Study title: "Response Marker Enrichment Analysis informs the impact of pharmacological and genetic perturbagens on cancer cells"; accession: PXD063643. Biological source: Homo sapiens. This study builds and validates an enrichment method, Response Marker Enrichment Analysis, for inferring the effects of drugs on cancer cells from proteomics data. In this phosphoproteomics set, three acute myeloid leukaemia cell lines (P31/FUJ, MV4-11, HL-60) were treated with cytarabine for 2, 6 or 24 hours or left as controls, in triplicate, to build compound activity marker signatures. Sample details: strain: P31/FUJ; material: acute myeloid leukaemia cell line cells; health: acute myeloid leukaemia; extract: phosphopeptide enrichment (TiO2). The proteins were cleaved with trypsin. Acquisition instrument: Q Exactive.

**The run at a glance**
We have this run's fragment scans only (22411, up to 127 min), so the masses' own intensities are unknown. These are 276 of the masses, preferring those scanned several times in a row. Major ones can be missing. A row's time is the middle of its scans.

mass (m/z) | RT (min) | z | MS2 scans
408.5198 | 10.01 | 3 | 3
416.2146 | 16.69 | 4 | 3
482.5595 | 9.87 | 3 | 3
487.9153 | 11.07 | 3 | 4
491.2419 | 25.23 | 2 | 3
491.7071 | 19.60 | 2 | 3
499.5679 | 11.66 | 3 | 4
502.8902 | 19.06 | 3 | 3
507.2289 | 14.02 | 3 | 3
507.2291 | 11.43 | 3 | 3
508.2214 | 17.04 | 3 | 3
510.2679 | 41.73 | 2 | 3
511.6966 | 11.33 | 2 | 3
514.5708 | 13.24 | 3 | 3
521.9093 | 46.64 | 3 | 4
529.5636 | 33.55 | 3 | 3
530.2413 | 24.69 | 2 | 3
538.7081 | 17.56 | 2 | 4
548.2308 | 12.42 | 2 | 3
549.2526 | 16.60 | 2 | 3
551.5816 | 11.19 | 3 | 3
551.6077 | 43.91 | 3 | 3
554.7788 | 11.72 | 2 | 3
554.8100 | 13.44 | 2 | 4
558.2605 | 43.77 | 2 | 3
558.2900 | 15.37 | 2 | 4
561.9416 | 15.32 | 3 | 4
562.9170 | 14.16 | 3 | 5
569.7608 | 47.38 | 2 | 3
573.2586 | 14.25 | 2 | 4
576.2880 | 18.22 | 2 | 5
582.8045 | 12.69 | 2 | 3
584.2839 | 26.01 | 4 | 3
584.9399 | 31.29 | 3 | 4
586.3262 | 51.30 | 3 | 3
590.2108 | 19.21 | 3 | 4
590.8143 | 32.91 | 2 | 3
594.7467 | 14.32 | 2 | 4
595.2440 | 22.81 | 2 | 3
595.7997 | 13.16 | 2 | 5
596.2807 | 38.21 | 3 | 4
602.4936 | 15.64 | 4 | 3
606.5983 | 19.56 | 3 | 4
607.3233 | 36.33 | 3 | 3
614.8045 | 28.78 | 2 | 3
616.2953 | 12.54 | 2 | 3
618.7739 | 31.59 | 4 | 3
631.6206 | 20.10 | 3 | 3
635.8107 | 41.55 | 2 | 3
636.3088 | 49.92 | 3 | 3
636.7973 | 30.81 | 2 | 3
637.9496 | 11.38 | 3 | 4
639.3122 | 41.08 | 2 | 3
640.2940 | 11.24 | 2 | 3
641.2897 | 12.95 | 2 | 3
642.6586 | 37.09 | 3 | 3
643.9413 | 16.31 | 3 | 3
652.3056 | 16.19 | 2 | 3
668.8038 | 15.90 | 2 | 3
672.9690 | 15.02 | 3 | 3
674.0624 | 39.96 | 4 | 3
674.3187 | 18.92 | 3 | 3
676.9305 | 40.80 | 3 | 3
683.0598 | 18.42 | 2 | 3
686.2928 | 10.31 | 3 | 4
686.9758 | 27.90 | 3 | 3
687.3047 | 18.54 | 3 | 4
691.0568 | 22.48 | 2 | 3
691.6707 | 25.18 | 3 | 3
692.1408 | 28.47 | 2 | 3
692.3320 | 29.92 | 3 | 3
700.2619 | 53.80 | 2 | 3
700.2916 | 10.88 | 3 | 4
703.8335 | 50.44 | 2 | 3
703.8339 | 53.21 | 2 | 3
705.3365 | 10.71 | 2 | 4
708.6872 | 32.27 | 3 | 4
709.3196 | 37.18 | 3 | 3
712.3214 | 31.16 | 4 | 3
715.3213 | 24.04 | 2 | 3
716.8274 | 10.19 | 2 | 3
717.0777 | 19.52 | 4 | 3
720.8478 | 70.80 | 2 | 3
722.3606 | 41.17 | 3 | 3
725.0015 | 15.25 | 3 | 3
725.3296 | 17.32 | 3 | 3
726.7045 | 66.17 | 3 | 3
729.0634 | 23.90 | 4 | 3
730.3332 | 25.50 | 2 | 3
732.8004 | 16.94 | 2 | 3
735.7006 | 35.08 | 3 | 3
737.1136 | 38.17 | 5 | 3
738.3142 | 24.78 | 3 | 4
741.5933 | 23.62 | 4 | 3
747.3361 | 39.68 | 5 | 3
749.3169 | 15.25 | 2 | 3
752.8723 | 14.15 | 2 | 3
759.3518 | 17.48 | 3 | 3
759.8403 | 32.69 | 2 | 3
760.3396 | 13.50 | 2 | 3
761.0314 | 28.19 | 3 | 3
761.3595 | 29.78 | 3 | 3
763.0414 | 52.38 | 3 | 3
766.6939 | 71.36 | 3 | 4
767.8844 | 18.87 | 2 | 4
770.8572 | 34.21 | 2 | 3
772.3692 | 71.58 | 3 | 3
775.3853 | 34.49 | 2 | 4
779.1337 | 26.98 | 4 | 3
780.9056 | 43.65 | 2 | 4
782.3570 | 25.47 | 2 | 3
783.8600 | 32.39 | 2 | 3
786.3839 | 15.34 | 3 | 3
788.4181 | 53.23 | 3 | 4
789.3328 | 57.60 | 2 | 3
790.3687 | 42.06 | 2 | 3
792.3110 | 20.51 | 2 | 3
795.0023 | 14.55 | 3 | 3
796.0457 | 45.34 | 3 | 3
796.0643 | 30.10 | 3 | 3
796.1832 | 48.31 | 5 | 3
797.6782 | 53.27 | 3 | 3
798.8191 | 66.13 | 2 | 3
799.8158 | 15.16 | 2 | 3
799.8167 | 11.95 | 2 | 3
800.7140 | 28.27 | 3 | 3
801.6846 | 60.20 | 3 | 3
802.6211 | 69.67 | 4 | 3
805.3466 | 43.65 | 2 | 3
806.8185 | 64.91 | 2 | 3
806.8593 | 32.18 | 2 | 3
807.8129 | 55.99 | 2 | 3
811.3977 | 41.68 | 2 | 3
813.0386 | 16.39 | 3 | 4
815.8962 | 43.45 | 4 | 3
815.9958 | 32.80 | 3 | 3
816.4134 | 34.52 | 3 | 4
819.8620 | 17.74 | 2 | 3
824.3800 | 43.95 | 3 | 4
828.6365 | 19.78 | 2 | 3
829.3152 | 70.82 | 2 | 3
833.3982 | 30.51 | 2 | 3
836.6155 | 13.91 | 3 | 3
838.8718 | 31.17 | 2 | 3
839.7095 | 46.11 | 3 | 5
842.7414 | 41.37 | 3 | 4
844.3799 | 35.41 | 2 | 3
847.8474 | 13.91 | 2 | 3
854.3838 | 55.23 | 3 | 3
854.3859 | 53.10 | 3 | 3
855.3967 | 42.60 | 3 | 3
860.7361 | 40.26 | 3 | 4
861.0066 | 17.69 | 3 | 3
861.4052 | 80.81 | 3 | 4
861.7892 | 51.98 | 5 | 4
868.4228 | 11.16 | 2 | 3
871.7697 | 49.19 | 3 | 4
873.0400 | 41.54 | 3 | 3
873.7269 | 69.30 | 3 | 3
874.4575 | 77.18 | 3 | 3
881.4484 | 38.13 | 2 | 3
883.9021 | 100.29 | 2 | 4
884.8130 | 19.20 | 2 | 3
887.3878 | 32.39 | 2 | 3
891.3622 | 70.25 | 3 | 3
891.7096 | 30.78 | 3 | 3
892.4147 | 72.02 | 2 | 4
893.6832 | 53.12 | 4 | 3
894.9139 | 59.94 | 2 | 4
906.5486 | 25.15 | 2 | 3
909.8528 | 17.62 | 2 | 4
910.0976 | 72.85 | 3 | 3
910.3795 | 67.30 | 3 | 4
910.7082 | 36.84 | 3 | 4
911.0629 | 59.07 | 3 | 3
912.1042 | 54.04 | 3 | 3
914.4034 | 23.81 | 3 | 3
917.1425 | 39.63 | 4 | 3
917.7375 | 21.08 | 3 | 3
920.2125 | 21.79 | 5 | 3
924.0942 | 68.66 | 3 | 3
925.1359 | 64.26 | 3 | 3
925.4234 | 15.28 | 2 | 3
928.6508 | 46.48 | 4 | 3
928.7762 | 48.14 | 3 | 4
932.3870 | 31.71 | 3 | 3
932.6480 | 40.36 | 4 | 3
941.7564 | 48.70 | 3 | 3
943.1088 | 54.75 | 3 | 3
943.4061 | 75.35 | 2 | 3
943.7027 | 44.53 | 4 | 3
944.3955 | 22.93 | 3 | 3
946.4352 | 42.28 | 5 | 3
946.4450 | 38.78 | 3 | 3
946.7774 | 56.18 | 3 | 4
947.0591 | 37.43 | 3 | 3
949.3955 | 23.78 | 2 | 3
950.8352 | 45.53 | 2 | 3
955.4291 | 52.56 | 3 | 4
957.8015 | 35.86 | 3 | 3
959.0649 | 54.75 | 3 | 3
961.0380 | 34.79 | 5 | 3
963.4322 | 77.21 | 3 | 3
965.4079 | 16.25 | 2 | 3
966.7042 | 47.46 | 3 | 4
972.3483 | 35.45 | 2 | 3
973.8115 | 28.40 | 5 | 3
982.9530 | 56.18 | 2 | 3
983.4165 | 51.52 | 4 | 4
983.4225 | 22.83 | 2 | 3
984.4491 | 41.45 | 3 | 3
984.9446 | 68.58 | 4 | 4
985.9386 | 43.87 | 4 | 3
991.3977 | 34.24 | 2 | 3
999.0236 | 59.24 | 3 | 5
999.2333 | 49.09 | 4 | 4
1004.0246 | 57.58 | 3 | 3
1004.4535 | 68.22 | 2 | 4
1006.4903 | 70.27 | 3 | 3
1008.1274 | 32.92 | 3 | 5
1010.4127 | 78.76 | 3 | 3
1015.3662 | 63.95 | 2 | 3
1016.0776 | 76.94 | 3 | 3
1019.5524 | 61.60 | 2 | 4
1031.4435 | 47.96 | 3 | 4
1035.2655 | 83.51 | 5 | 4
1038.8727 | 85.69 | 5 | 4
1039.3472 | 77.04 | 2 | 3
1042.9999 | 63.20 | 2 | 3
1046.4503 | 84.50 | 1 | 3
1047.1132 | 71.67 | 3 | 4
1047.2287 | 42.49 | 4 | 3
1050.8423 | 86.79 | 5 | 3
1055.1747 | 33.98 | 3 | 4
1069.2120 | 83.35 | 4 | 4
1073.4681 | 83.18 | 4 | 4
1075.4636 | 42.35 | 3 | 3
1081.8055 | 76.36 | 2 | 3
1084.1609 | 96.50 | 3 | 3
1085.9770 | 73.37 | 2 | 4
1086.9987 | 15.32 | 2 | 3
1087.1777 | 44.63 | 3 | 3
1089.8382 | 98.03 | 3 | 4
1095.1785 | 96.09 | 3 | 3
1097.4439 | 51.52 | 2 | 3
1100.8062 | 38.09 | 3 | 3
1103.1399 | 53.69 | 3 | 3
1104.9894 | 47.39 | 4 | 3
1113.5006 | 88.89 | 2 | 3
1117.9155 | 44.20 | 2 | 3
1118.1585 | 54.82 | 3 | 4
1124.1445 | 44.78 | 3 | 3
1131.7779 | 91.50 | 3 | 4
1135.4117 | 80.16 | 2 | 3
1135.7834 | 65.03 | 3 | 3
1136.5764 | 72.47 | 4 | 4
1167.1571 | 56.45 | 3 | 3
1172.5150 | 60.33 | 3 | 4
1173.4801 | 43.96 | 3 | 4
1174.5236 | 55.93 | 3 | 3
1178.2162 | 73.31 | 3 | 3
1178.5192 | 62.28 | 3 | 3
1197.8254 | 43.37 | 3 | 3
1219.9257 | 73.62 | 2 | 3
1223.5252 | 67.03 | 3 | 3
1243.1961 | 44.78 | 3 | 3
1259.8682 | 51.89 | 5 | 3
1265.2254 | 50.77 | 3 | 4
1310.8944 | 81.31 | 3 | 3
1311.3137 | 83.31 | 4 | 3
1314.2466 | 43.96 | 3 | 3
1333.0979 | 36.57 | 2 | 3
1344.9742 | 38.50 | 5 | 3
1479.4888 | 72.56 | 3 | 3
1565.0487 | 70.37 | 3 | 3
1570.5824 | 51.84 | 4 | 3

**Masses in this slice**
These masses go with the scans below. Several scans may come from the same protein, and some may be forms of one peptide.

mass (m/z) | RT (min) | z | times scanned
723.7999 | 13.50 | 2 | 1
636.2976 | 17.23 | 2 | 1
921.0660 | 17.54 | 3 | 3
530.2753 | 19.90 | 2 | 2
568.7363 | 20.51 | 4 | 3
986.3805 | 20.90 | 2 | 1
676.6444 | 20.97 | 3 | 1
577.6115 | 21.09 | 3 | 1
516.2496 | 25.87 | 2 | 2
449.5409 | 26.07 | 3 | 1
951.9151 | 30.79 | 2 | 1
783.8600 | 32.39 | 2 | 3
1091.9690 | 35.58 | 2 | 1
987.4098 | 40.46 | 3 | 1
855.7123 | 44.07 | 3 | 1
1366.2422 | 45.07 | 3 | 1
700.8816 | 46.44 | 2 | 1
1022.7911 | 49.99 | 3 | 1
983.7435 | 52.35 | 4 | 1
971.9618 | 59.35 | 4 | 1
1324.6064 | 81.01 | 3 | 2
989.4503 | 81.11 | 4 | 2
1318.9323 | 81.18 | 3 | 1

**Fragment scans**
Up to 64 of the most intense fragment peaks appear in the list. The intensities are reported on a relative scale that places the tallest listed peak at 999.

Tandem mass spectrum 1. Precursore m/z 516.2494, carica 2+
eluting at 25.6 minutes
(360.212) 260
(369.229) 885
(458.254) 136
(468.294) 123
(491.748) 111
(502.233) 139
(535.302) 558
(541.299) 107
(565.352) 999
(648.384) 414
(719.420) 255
Peptide call: [+42.0106]-ATAT[+79.9663]PVPPR
P(correct): 0.98
Could also be: none in contention
What each peak is:
- y_5, 565.35
- y_3, 369.23
- y_6-H3PO4, 648.38
- y_7-H3PO4++, 360.21
- y_7-H3PO4, 719.42
- y_4, 468.29

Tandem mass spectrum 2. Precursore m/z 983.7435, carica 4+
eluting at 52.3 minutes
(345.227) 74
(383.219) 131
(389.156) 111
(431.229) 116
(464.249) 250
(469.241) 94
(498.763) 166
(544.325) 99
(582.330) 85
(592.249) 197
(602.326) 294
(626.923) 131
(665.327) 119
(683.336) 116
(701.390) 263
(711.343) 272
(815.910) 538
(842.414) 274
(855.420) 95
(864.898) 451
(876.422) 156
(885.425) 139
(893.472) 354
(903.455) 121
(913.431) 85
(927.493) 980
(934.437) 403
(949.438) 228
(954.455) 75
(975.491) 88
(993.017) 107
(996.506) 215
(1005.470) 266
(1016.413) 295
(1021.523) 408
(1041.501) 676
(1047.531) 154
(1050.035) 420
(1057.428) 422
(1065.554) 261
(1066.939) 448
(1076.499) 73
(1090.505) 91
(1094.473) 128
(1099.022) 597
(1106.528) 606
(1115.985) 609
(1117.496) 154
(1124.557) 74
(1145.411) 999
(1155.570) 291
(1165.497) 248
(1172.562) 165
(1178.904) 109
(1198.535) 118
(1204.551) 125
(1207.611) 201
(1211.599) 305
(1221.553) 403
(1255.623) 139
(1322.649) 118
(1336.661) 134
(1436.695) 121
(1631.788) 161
Peptide call: TAPLPPASQTTPLQM[+15.9949]ALN[+0.9840]GKPAPPPQSQS[+79.9663]PEVEQLGR as its M+1 isotope
P(correct): 0.90
Could also be: none in contention
What each peak is:
- y_8, 927.49
- y_19++, 1041.50
- y_20++, 1099.02
- y_15-H3PO4++, 815.91
- y_15++, 864.90
- y_20-H3PO4++, 1050.04
- y_11-H3PO4, 1211.60
- y_5, 602.33
- y_21++, 1155.57
- y_6, 701.39
- b_11, 1065.55
- y_8++, 464.25
- y_9-H3PO4, 996.51
- y_9-H3PO4++, 498.76
- b_11-H2O, 1047.53
- y_9, 1094.47
- y_10-H2O, 1204.55
- y_13-H3PO4, 1436.70
- y_20-NH3++, 1090.51
- y_3, 345.23
- y_10-H3PO4, 1124.56
- y_9-H2O, 1076.50

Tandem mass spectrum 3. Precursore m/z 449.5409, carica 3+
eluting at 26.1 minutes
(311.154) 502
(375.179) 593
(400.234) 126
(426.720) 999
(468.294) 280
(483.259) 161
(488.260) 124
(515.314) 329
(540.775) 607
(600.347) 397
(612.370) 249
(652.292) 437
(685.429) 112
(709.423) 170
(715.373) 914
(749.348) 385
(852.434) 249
Peptide call: S[+79.9663]VDIHDSIQPR
P(correct): 0.99
Could also be: none in contention
What each peak is:
- y_7++, 426.72
- y_6, 715.37
- y_9++, 540.78
- y_5, 600.35
- y_7, 852.43
- y_8++, 483.26
- y_3, 400.23

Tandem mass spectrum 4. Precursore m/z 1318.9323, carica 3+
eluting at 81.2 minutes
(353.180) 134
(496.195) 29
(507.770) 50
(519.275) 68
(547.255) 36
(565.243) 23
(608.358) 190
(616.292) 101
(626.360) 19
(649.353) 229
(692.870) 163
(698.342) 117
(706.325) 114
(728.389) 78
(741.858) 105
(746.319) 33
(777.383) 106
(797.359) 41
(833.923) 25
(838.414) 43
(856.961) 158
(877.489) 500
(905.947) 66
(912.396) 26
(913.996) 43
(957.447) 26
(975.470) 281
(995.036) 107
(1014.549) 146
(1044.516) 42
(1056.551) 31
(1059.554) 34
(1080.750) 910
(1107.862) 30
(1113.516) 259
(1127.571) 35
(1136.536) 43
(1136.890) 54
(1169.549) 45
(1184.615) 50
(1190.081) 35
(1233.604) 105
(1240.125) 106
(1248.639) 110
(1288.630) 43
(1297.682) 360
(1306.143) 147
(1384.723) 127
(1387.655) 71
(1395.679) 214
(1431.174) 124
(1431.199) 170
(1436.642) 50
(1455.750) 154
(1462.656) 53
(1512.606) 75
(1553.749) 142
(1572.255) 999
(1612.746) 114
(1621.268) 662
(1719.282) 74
Peptide call: [-17.0265]-QIQPS[+79.9663]PPWSYDQSYQYLGSIASPSVHPATPIS[+79.9663]PGR
P(correct): 0.80
Could also be: none in contention
What each peak is:
- y_29-H3PO4++, 1572.26
- y_29++, 1621.27
- y_9-H3PO4, 877.49
- y_13-H3PO4, 1297.68
- y_9, 975.47
- y_13-H3PO4++, 649.35
- y_13, 1395.68
- y_6-H3PO4, 608.36
- y_14-H3PO4++, 692.87
- y_18-H3PO4++, 856.96
- y_15-H3PO4, 1455.75
- y_10-H3PO4, 1014.55
- y_15, 1553.75
- b_3, 353.18
- y_14-H3PO4, 1384.72
- y_13++, 698.34
- y_6, 706.33
- y_29-NH3++, 1612.75
- y_20-H3PO4++, 995.04
- y_15++, 777.38
- y_14++, 741.86
- y_15-H3PO4++, 728.39
- y_18++, 905.95
- y_10-H3PO4++, 507.77
- y_24-NH3++, 1288.63
- PPWSYD internal, 746.32
- y_4, 496.20
- y_9-H2O, 957.45
- y_16++, 833.92

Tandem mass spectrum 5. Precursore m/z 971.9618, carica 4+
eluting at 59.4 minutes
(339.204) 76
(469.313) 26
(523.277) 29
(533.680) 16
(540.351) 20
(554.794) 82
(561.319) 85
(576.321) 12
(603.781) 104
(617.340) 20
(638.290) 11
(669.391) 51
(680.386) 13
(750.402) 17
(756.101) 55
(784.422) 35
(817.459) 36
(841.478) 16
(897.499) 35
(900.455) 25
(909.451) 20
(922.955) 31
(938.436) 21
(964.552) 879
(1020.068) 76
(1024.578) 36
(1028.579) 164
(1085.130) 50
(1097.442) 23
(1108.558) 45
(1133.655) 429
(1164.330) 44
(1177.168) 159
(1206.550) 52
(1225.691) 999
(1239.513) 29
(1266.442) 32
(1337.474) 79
Peptide call: LLEDS[+79.9663]DS[+79.9663]EDEAAPSPLQPALRPNPTAILDEAPKPK
P(correct): 0.90
Could also be: none in contention
What each peak is:
- y_23++, 1225.69
- y_18++, 964.55
- y_21++, 1133.66
- y_19++, 1028.58
- y_22++, 1177.17
- b_12-H3PO4, 1337.47
- y_19-NH3++, 1020.07
- PLQ internal, 339.20
- y_21+++, 756.10
- y_6, 669.39
- y_20++, 1085.13
- b_9, 1164.33
- y_23+++, 817.46
- y_7, 784.42
- y_8, 897.50
- b_11-H3PO4, 1266.44
- y_4, 469.31
- y_5, 540.35

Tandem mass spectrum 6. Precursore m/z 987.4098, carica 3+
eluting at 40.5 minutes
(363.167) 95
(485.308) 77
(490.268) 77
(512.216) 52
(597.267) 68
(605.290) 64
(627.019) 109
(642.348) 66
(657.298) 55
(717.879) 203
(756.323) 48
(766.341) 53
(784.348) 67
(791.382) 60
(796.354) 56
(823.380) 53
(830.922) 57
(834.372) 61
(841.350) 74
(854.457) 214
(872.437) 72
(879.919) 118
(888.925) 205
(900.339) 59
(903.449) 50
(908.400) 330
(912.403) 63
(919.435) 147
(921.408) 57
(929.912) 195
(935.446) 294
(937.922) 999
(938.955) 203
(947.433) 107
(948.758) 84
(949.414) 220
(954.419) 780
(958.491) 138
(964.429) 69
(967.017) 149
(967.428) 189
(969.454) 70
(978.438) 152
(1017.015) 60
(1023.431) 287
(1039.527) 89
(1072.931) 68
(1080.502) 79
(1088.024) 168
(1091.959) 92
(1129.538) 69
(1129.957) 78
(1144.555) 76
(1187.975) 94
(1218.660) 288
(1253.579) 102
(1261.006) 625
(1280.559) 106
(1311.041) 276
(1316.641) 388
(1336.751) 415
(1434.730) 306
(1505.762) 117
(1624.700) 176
Peptide call: KLVFDDFC[+57.0215]DS[+79.9663]SNVSN[+0.9840]KDSSEDDISR
P(correct): 0.25
Could also be: KLVFDDFC[+57.0215]DS[+79.9663]SN[+0.9840]VSNKDSSEDDISR (0.25); KLVFDDFC[+57.0215]DSSNVS[+79.9663]NKDSSEDDISR as its M+1 isotope (0.20); KLVFDDFC[+57.0215]DS[+79.9663]SNVSNKDSSEDDISR as its M+1 isotope (0.05)
What each peak is for the leading candidate:
- y_8, 908.40
- y_9, 1023.43
- y_23-H3PO4++, 1311.04
- y_21-H3PO4++, 1187.98
- y_4, 490.27
- y_19-H3PO4++, 1072.93
- y_5, 605.29
- y_9++, 512.22

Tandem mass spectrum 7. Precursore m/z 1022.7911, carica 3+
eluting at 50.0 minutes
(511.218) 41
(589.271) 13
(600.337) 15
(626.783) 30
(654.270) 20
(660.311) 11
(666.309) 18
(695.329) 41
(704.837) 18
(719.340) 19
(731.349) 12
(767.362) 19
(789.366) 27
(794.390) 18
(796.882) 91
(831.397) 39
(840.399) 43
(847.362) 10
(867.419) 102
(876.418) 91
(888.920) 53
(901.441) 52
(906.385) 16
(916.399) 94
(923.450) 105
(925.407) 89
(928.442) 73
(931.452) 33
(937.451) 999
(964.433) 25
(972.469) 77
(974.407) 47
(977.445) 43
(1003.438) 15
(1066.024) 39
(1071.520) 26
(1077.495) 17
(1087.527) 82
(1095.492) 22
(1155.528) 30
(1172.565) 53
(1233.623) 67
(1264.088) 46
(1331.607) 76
Peptide call: GDGVLDS[+79.9663]PDSGLPPSPSPSHWGLAAGGGGGER
P(correct): 0.85
Could also be: none in contention
What each peak is:
- y_20++, 937.45
- y_17++, 796.88
- b_10-H3PO4, 925.41
- y_12, 1087.53
- y_20-H2O++, 928.44
- y_19++, 888.92
- y_11, 901.44
- y_27-H3PO4++, 1264.09
- y_18++, 840.40
- y_18-H2O++, 831.40
- y_23++, 1066.02
- b_12-H3PO4, 1095.49
- y_15++, 704.84
- y_7, 589.27
- y_9, 731.35
- y_8, 660.31

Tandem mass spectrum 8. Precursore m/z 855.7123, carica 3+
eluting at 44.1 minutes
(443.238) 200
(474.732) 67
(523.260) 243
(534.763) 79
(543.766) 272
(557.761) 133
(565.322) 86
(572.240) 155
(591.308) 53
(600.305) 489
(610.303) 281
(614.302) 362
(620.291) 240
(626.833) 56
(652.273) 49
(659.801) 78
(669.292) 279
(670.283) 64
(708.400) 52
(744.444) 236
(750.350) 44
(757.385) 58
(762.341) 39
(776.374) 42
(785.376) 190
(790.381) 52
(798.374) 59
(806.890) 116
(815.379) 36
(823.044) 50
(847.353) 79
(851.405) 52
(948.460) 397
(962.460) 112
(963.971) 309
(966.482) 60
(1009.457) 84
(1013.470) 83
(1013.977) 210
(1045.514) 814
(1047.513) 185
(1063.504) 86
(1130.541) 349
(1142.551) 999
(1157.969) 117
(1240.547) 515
Peptide call: IPMTPTSSFVS[+79.9663]PPPPTAS[+79.9663]PHSNR
P(correct): 0.55
Could also be: IPMT[+79.9663]PTSSFVSPPPPTAS[+79.9663]PHSNR (0.15); IPMTPTSSFVS[+79.9663]PPPPT[+79.9663]ASPHSNR (0.05)
The doubt is over which residue is modified.
What each peak is for the leading candidate:
- y_11-H3PO4, 1142.55
- y_10-H3PO4, 1045.51
- y_11, 1240.55
- y_9-H3PO4, 948.46
- b_11-H3PO4, 1130.54
- y_5, 610.30
- y_12++, 669.29
- y_10-H3PO4++, 523.26
- b_4, 443.24
- y_10++, 572.24
- b_9, 962.46
- y_20-H3PO4++, 1063.50
- y_9-H3PO4++, 474.73
- y_8-H3PO4, 851.41
- p-H3PO4+++, 823.04
- y_7-H3PO4, 750.35
- b_8, 815.38

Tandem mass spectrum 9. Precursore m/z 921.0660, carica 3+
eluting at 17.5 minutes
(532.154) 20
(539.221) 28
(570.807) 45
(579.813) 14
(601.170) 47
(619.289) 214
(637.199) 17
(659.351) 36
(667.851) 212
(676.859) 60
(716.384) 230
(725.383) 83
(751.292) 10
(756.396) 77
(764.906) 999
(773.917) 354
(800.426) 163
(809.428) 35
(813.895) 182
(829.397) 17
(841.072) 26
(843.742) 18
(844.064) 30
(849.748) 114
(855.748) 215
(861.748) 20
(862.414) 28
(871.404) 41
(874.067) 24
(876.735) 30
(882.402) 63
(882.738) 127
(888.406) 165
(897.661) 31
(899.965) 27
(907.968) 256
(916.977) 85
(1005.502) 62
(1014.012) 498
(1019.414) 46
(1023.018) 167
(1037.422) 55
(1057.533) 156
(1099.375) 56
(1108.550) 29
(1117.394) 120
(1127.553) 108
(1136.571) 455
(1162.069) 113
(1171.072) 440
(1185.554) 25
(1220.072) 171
Peptide call: S[+79.9663]HSGTSPDNTAPPPPPPRPQPSHS[+79.9663]R
P(correct): 0.25
Could also be: S[+79.9663]HSGTSPDNTAPPPPPPRPQPS[+79.9663]HSR (0.20); SHS[+79.9663]GTSPDNTAPPPPPPRPQPSHS[+79.9663]R (0.20); SHS[+79.9663]GTSPDNTAPPPPPPRPQPS[+79.9663]HSR (0.20)
The doubt is over which residue is modified.
What each peak is for the leading candidate:
- y_14-H3PO4++, 764.91
- y_19-H3PO4++, 1014.01
- y_22-H3PO4++, 1136.57
- y_17-H3PO4++, 907.97
- y_13-H3PO4++, 716.38
- y_12-H3PO4++, 667.85
- y_14++, 813.90
- y_23-H2O++, 1220.07
- p-H3PO4+++, 888.41
- y_15-H3PO4++, 800.43
- y_20-H3PO4++, 1057.53
- b_11-H2O, 1117.39
- b_11-H3PO4, 1037.42
- y_10-H3PO4++, 570.81
- b_6-H3PO4, 539.22
- y_22++, 1185.55
- b_5-H2O, 532.15
- b_6, 637.20
- b_8-H3PO4, 751.29

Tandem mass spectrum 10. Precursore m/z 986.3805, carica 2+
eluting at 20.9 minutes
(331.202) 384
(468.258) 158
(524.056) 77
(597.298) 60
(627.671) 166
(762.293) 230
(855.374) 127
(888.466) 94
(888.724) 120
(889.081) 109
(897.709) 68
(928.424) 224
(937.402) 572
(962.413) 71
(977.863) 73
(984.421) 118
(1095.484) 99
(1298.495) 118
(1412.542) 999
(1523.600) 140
Peptide call: YGLQDS[+79.9663]DEEEEEHPSK
P(correct): 0.90
Could also be: none in contention
What each peak is:
- y_12-H3PO4, 1412.54
- p-H3PO4++, 937.40
- y_3, 331.20
- y_4, 468.26
- y_7, 855.37
- y_8, 984.42
- p-NH3++, 977.86
- y_5, 597.30

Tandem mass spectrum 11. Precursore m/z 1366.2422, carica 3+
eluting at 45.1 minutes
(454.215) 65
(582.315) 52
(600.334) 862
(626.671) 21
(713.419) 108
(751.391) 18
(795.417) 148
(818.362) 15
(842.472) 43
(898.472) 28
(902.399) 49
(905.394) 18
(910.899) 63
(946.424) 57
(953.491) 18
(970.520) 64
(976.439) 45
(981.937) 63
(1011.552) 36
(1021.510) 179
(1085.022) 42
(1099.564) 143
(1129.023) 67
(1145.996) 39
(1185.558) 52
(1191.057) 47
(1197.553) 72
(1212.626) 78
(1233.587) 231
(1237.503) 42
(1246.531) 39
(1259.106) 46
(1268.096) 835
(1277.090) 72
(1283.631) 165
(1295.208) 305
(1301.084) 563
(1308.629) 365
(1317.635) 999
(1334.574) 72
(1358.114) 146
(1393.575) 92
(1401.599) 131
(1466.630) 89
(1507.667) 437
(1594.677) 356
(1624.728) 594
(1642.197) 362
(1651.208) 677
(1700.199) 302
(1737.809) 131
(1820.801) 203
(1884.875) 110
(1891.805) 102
Peptide call: LKN[+0.9840]GFPHPEPDC[+57.0215]NPS[+79.9663]EAASEESNS[+79.9663]EIEQEIPVEQK
P(correct): 0.90
Could also be: none in contention
What each peak is:
- y_5, 600.33
- b_13, 1507.67
- b_30-H3PO4++, 1700.20
- b_11, 1233.59
- y_15-H2O, 1820.80
- b_9, 1021.51
- b_7, 795.42
- y_9, 1099.56
- y_6, 713.42
- y_8, 970.52
- y_15-H2O++, 910.90
- y_5-H2O, 582.32
- y_7, 842.47
- y_22-H3PO4++, 1246.53
- y_8-NH3, 953.49

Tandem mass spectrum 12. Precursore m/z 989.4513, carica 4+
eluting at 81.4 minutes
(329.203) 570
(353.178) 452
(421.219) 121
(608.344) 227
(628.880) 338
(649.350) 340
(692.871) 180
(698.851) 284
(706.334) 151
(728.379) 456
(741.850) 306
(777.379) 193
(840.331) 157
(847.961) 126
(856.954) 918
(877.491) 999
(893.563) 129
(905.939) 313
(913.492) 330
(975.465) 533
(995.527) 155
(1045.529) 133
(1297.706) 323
Peptide call: [-17.0265]-QIQPS[+79.9663]PPWSYDQSYQYLGSIASPSVHPATPIS[+79.9663]PGR
P(correct): 0.25
Could also be: [-17.0265]-QIQPSPPWSYDQSY[+79.9663]QYLGSIASPSVHPATPIS[+79.9663]PGR (0.10); [-17.0265]-QIQPSPPWS[+79.9663]YDQSYQYLGSIASPSVHPATPIS[+79.9663]PGR (0.10); [-17.0265]-QIQPSPPWSYDQS[+79.9663]YQYLGSIASPSVHPATPIS[+79.9663]PGR (0.10)
The doubt is over which residue is modified.
What each peak is for the leading candidate:
- y_9-H3PO4, 877.49
- y_18-H3PO4++, 856.95
- y_9, 975.47
- y_15-H3PO4++, 728.38
- b_3, 353.18
- y_13-H3PO4++, 649.35
- y_19-H3PO4++, 913.49
- y_13-H3PO4, 1297.71
- y_18++, 905.94
- y_14++, 741.85
- y_6-H3PO4, 608.34
- y_15++, 777.38
- y_14-H3PO4++, 692.87
- y_6, 706.33
- PSVH internal, 421.22

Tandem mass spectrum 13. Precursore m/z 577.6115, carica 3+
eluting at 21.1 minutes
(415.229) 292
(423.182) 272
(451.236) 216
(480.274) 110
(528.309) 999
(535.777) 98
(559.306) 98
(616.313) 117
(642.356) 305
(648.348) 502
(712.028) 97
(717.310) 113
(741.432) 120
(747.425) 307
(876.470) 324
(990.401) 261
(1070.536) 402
Peptide call: RQS[+79.9663]PPASGEVNLGPNK
P(correct): 0.85
Could also be: none in contention
What each peak is:
- y_5, 528.31
- y_6, 642.36
- y_4, 415.23
- b_9, 990.40
- b_4-H3PO4, 451.24
- y_7, 741.43
- b_6, 717.31

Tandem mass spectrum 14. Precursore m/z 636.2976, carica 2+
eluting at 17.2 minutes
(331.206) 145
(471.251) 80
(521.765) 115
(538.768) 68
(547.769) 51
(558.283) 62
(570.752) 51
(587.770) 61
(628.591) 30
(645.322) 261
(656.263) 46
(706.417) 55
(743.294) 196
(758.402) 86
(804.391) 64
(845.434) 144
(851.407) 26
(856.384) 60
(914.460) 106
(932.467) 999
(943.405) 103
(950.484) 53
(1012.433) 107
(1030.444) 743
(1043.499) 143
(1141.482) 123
Peptide call: IQSSLSSAS[+79.9663]PSK
P(correct): 0.75
Could also be: IQSSLSSASPS[+79.9663]K (0.20)
The doubt is over which residue is modified.
What each peak is for the leading candidate:
- y_10-H3PO4, 932.47
- y_10, 1030.44
- y_7-H3PO4, 645.32
- y_7, 743.29
- y_9-H3PO4, 845.43
- y_11-NH3, 1141.48
- y_10-H2O, 1012.43
- y_9, 943.41
- y_8-H3PO4, 758.40
- y_5-H3PO4, 471.25
- y_6-H3PO4, 558.28
- y_8, 856.38
- y_11-H2O++, 570.75
- y_6, 656.26

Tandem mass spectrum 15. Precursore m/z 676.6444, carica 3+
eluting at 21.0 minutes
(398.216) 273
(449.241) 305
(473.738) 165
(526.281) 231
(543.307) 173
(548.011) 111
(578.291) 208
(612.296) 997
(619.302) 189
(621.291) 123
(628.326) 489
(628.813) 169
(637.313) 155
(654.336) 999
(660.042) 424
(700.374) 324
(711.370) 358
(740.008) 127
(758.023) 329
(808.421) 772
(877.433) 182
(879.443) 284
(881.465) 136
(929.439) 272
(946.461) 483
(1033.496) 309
Peptide call: FIHQQPQSSS[+79.9663]PVYGSSAK
P(correct): 0.60
Could also be: FIHQQPQS[+79.9663]SSPVYGSSAK (0.20); FIHQQPQSS[+79.9663]SPVYGSSAK (0.20)
The doubt is over which residue is modified.
What each peak is for the leading candidate:
- b_5, 654.34
- y_6, 612.30
- y_8, 808.42
- y_7, 711.37
- y_5, 449.24
- b_7, 879.44
- b_3, 398.22
- b_4, 526.28
- y_9-H3PO4, 877.43
- b_5-NH3, 637.31

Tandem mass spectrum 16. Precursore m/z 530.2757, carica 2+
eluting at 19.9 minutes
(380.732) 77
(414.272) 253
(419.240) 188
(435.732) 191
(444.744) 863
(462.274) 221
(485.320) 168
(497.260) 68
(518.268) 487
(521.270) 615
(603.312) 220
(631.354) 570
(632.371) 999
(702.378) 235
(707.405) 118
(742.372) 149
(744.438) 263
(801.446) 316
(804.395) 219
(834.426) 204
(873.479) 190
Peptide call: GEEILSGAQR
P(correct): 0.90
Could also be: none in contention
What each peak is:
- p-H2O++, 521.27
- y_6, 631.35
- y_5, 518.27
- y_7, 744.44
- y_8, 873.48

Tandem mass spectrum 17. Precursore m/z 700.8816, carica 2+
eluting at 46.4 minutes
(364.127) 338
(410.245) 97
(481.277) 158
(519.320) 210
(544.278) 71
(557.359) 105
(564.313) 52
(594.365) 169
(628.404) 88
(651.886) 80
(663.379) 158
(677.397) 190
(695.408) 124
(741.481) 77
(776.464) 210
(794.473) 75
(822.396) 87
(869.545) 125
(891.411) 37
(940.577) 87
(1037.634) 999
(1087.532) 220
Peptide call: S[+79.9663]PVPAQIAITVPK
P(correct): 0.99
Could also be: none in contention
What each peak is:
- y_10, 1037.63
- b_3, 364.13
- y_10++, 519.32
- PAQIA internal, 481.28
- y_8, 869.55
- y_5, 557.36
- y_6, 628.40
- y_9, 940.58
- p-H3PO4++, 651.89
- y_7, 741.48

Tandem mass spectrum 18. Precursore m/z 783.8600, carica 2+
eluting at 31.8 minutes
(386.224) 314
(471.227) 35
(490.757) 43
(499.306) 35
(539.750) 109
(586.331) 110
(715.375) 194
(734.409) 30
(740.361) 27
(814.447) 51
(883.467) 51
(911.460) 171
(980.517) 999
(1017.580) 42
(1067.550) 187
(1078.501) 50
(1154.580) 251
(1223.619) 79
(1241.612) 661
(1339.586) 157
Peptide call: NISSSPS[+79.9663]VESLPGGR
P(correct): 0.99
Could also be: none in contention
What each peak is:
- y_10-H3PO4, 980.52
- y_13-H3PO4, 1241.61
- y_12-H3PO4, 1154.58
- y_7, 715.38
- y_11-H3PO4, 1067.55
- y_13, 1339.59
- y_6, 586.33
- y_10++, 539.75
- y_8, 814.45
- y_9-H3PO4, 883.47
- y_10, 1078.50
- y_10-H3PO4++, 490.76
- y_5, 499.31
- b_5-H2O, 471.23

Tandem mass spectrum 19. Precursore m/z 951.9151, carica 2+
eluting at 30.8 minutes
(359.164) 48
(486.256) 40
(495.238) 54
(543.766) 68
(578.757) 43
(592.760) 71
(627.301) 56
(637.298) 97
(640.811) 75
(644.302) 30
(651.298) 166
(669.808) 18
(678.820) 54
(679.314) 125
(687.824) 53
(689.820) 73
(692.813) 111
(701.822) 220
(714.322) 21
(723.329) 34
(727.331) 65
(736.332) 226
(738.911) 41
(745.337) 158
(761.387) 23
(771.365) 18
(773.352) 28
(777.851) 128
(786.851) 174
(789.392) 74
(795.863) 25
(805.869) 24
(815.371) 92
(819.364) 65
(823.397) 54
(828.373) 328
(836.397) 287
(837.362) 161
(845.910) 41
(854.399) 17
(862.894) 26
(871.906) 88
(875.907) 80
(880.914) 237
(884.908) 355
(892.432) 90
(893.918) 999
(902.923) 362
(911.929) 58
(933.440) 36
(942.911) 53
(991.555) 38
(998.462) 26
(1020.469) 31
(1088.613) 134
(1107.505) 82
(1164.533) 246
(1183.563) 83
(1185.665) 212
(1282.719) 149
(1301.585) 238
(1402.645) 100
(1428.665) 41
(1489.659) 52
Peptide call: DSRPSFVGSSSGHTSTT[+79.9663]L
P(correct): 0.45
Could also be: DSRPSFVGSSSGHTST[+79.9663]TL (0.40); DSRPSFVGSSSGHTS[+79.9663]TTL (0.10)
The doubt is over which residue is modified.
What each peak is for the leading candidate:
- p-H3PO4++, 902.92
- b_12, 1164.53
- b_13, 1301.59
- b_15-H2O++, 736.33
- b_14++, 701.82
- b_16-H2O++, 786.85
- b_13++, 651.30
- b_15++, 745.34
- b_14-H2O++, 692.81
- b_14, 1402.65
- b_11, 1107.51
- b_7, 789.39
- p-H2O++, 942.91
- b_15, 1489.66
- b_3, 359.16
- b_9, 933.44
- b_10, 1020.47
- b_16++, 795.86
- b_7-H2O, 771.37

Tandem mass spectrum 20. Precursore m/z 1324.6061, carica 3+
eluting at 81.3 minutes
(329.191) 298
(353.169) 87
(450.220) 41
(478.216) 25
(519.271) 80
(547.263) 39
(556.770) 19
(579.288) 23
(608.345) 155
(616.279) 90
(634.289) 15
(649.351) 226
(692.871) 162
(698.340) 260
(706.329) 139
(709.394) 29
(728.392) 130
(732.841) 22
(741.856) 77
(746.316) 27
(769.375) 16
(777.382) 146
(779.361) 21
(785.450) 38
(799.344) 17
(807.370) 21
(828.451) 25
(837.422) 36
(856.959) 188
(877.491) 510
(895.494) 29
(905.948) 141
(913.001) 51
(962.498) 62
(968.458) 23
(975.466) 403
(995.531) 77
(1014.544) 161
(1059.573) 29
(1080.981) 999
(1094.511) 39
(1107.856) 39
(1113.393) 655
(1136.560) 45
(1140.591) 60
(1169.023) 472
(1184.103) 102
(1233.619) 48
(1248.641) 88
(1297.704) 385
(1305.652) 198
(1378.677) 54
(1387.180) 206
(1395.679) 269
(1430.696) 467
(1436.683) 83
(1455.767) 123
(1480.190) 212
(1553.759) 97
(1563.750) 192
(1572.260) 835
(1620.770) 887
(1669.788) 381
Peptide call: QIQPS[+79.9663]PPWSYDQSYQYLGSIASPSVHPATPIS[+79.9663]PGR
P(correct): 0.99
Could also be: none in contention
What each peak is:
- y_30-H3PO4++, 1620.77
- y_29-H3PO4++, 1572.26
- y_9-H3PO4, 877.49
- y_27-H3PO4++, 1430.70
- y_9, 975.47
- y_13-H3PO4, 1297.70
- y_30++, 1669.79
- y_3, 329.19
- y_13, 1395.68
- y_13++, 698.34
- y_13-H3PO4++, 649.35
- y_26-H3PO4++, 1387.18
- y_25-H3PO4++, 1305.65
- y_28-H2O++, 1563.75
- y_18-H3PO4++, 856.96
- y_14-H3PO4++, 692.87
- y_10-H3PO4, 1014.54
- y_6-H3PO4, 608.35
- y_15++, 777.38
- y_18++, 905.95
- y_6, 706.33
- y_15-H3PO4++, 728.39
- y_15-H3PO4, 1455.77
- y_23-H3PO4++, 1184.10
- y_15, 1553.76
- y_14++, 741.86
- y_19++, 962.50
- y_22-H3PO4++, 1140.59
- y_13-NH3, 1378.68
- y_10-H2O, 1094.51
- y_7-H3PO4, 709.39
- PPWSYD internal, 746.32
- y_17-H3PO4++, 828.45
- y_14-H2O++, 732.84
- y_7, 807.37
- y_10++, 556.77

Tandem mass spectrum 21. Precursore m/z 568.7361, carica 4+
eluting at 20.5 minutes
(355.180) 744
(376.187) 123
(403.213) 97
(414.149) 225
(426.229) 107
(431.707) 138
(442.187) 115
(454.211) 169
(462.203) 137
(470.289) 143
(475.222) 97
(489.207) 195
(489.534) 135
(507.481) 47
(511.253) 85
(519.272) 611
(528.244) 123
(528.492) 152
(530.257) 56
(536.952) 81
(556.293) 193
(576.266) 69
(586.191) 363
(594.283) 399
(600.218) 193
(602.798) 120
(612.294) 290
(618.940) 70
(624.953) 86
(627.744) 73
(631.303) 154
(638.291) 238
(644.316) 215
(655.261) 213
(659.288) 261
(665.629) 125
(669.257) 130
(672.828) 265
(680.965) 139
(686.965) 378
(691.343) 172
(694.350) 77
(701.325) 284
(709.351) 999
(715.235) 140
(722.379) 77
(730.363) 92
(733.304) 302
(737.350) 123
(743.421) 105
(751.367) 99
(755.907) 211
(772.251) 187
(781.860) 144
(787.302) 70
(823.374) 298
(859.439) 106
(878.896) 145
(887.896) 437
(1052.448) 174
Peptide call: M[+15.9949]HEGDEGPGHHHKPGLGEGT[+79.9663]P
P(correct): 0.99
Could also be: none in contention
What each peak is:
- y_8-H3PO4, 709.35
- b_5, 586.19
- b_13++, 733.30
- y_7-H3PO4, 612.29
- b_19+++, 659.29
- b_3, 414.15
- b_13+++, 489.21
- y_11-H3PO4++, 556.29
- b_7, 772.25
- b_6, 715.24
- b_12++, 669.26
- y_5-H3PO4, 442.19
- y_15-H3PO4++, 730.36
- PGLGEG internal, 511.25
- PGHHHK internal, 694.35

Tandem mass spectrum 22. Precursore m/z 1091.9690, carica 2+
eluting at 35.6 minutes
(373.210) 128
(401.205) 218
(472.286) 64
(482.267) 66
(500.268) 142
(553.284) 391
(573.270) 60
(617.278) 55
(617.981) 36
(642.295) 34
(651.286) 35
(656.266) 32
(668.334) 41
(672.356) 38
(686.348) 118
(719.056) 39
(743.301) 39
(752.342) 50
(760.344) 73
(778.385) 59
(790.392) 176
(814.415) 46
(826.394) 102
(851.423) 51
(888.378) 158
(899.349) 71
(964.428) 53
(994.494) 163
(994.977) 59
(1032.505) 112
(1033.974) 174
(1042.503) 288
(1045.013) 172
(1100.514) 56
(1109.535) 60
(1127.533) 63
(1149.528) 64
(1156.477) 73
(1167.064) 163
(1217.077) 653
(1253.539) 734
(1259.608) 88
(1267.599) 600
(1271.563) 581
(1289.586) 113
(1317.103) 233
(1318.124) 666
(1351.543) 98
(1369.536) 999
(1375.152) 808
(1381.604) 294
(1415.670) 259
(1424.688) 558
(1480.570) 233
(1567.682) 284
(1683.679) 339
Peptide call: LSEAVWQPEEHYS[+79.9663]SSPEK
P(correct): 0.40
Could also be: LSEAVWQPEEHYSSS[+79.9663]PEK (0.35); LSEAVWQPEEHYSS[+79.9663]SPEK (0.10)
The doubt is over which residue is modified.
What each peak is for the leading candidate:
- y_11, 1369.54
- y_11-H3PO4, 1271.56
- y_13, 1683.68
- y_12-NH3, 1480.57
- b_4, 401.21
- b_5, 500.27
- y_3, 373.21
- b_6, 686.35
- b_11-NH3, 1289.59
- b_5-H2O, 482.27
- b_7, 814.42

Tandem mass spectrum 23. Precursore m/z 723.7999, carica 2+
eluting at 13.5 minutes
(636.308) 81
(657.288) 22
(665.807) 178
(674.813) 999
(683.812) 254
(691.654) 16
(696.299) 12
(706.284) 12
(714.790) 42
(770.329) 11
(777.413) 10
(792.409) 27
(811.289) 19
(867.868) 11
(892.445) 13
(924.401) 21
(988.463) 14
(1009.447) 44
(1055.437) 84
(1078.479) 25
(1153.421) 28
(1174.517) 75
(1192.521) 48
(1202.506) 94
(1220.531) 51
Peptide call: RNS[+79.9663]C[+57.0215]NVGGGGGGFK
P(correct): 0.99
Could also be: none in contention
What each peak is:
- p-H3PO4++, 674.81
- b_13-H3PO4, 1202.51
- b_12-H3PO4, 1055.44
- y_8, 636.31
- y_13-H3PO4, 1192.52
- y_11, 1009.45
- p-H2O++, 714.79
- b_12, 1153.42
- y_12-H3PO4, 1078.48
- b_6, 811.29
- b_7-H3PO4, 770.33

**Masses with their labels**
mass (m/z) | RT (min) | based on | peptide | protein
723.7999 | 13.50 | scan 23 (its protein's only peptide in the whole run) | RNS[+79.9663]C[+57.0215]NVGGGGGGFK | MEPCE (rests on one peptide)
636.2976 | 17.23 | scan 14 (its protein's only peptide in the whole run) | IQSSLSSAS[+79.9663]PSK (site uncertain) | OBI1 (rests on one peptide)
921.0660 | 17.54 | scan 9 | S[+79.9663]HSGTSPDNTAPPPPPPRPQPSHS[+79.9663]R (site uncertain) | REPS1
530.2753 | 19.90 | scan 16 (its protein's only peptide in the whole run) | GEEILSGAQR | DARS1 (rests on one peptide)
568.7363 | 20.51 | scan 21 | M[+15.9949]HEGDEGPGHHHKPGLGEGT[+79.9663]P | S100A9
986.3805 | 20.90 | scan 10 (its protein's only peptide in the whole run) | YGLQDS[+79.9663]DEEEEEHPSK | NUP98 (rests on one peptide)
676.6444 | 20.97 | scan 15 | FIHQQPQSSS[+79.9663]PVYGSSAK (site uncertain) | PXN
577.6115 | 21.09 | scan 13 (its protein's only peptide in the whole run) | RQS[+79.9663]PPASGEVNLGPNK | RILPL2 (rests on one peptide)
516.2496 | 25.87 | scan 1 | [+42.0106]-ATAT[+79.9663]PVPPR | LMNB1
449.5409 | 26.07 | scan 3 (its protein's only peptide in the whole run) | S[+79.9663]VDIHDSIQPR | ARFGEF1 (rests on one peptide)
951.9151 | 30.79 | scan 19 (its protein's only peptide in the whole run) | DSRPSFVGSSSGHTSTT[+79.9663]L (site uncertain) | CXCR2 (rests on one peptide)
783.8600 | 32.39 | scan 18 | NISSSPS[+79.9663]VESLPGGR | TBC1D5
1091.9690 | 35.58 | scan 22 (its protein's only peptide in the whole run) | LSEAVWQPEEHYS[+79.9663]SSPEK (site uncertain) | DMXL1 (rests on one peptide)
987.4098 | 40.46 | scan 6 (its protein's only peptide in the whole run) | KLVFDDFC[+57.0215]DS[+79.9663]SNVSN[+0.9840]KDSSEDDISR (only a guess) | OBI1, if the peptide is right (rests on one peptide)
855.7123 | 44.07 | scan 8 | IPMTPTSSFVS[+79.9663]PPPPTAS[+79.9663]PHSNR (uncertain) | IRF2BP2, if the peptide is right
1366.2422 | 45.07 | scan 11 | LKN[+0.9840]GFPHPEPDC[+57.0215]NPS[+79.9663]EAASEESNS[+79.9663]EIEQEIPVEQK | DDX21
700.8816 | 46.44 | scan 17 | S[+79.9663]PVPAQIAITVPK | EIF4G3
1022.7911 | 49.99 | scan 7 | GDGVLDS[+79.9663]PDSGLPPSPSPSHWGLAAGGGGGER | RFLNB
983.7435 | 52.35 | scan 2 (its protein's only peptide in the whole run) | TAPLPPASQTTPLQM[+15.9949]ALN[+0.9840]GKPAPPPQSQS[+79.9663]PEVEQLGR as its M+1 isotope | NUP98 (rests on one peptide)
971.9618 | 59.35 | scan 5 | LLEDS[+79.9663]DS[+79.9663]EDEAAPSPLQPALRPNPTAILDEAPKPK | YJU2
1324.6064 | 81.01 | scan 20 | QIQPS[+79.9663]PPWSYDQSYQYLGSIASPSVHPATPIS[+79.9663]PGR | RUNX1
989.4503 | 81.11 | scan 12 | [-17.0265]-QIQPS[+79.9663]PPWSYDQSYQYLGSIASPSVHPATPIS[+79.9663]PGR (only a guess) | RUNX1, if the peptide is right
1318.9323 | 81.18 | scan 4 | [-17.0265]-QIQPS[+79.9663]PPWSYDQSYQYLGSIASPSVHPATPIS[+79.9663]PGR (uncertain) | RUNX1, if the peptide is right

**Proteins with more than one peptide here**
- Scans 2 and 10: 2 peptides of Nuclear pore complex protein Nup98-Nup96 (NUP98, P52948). These scans cover residues 883-898 and 906-942 of its 1817 residues.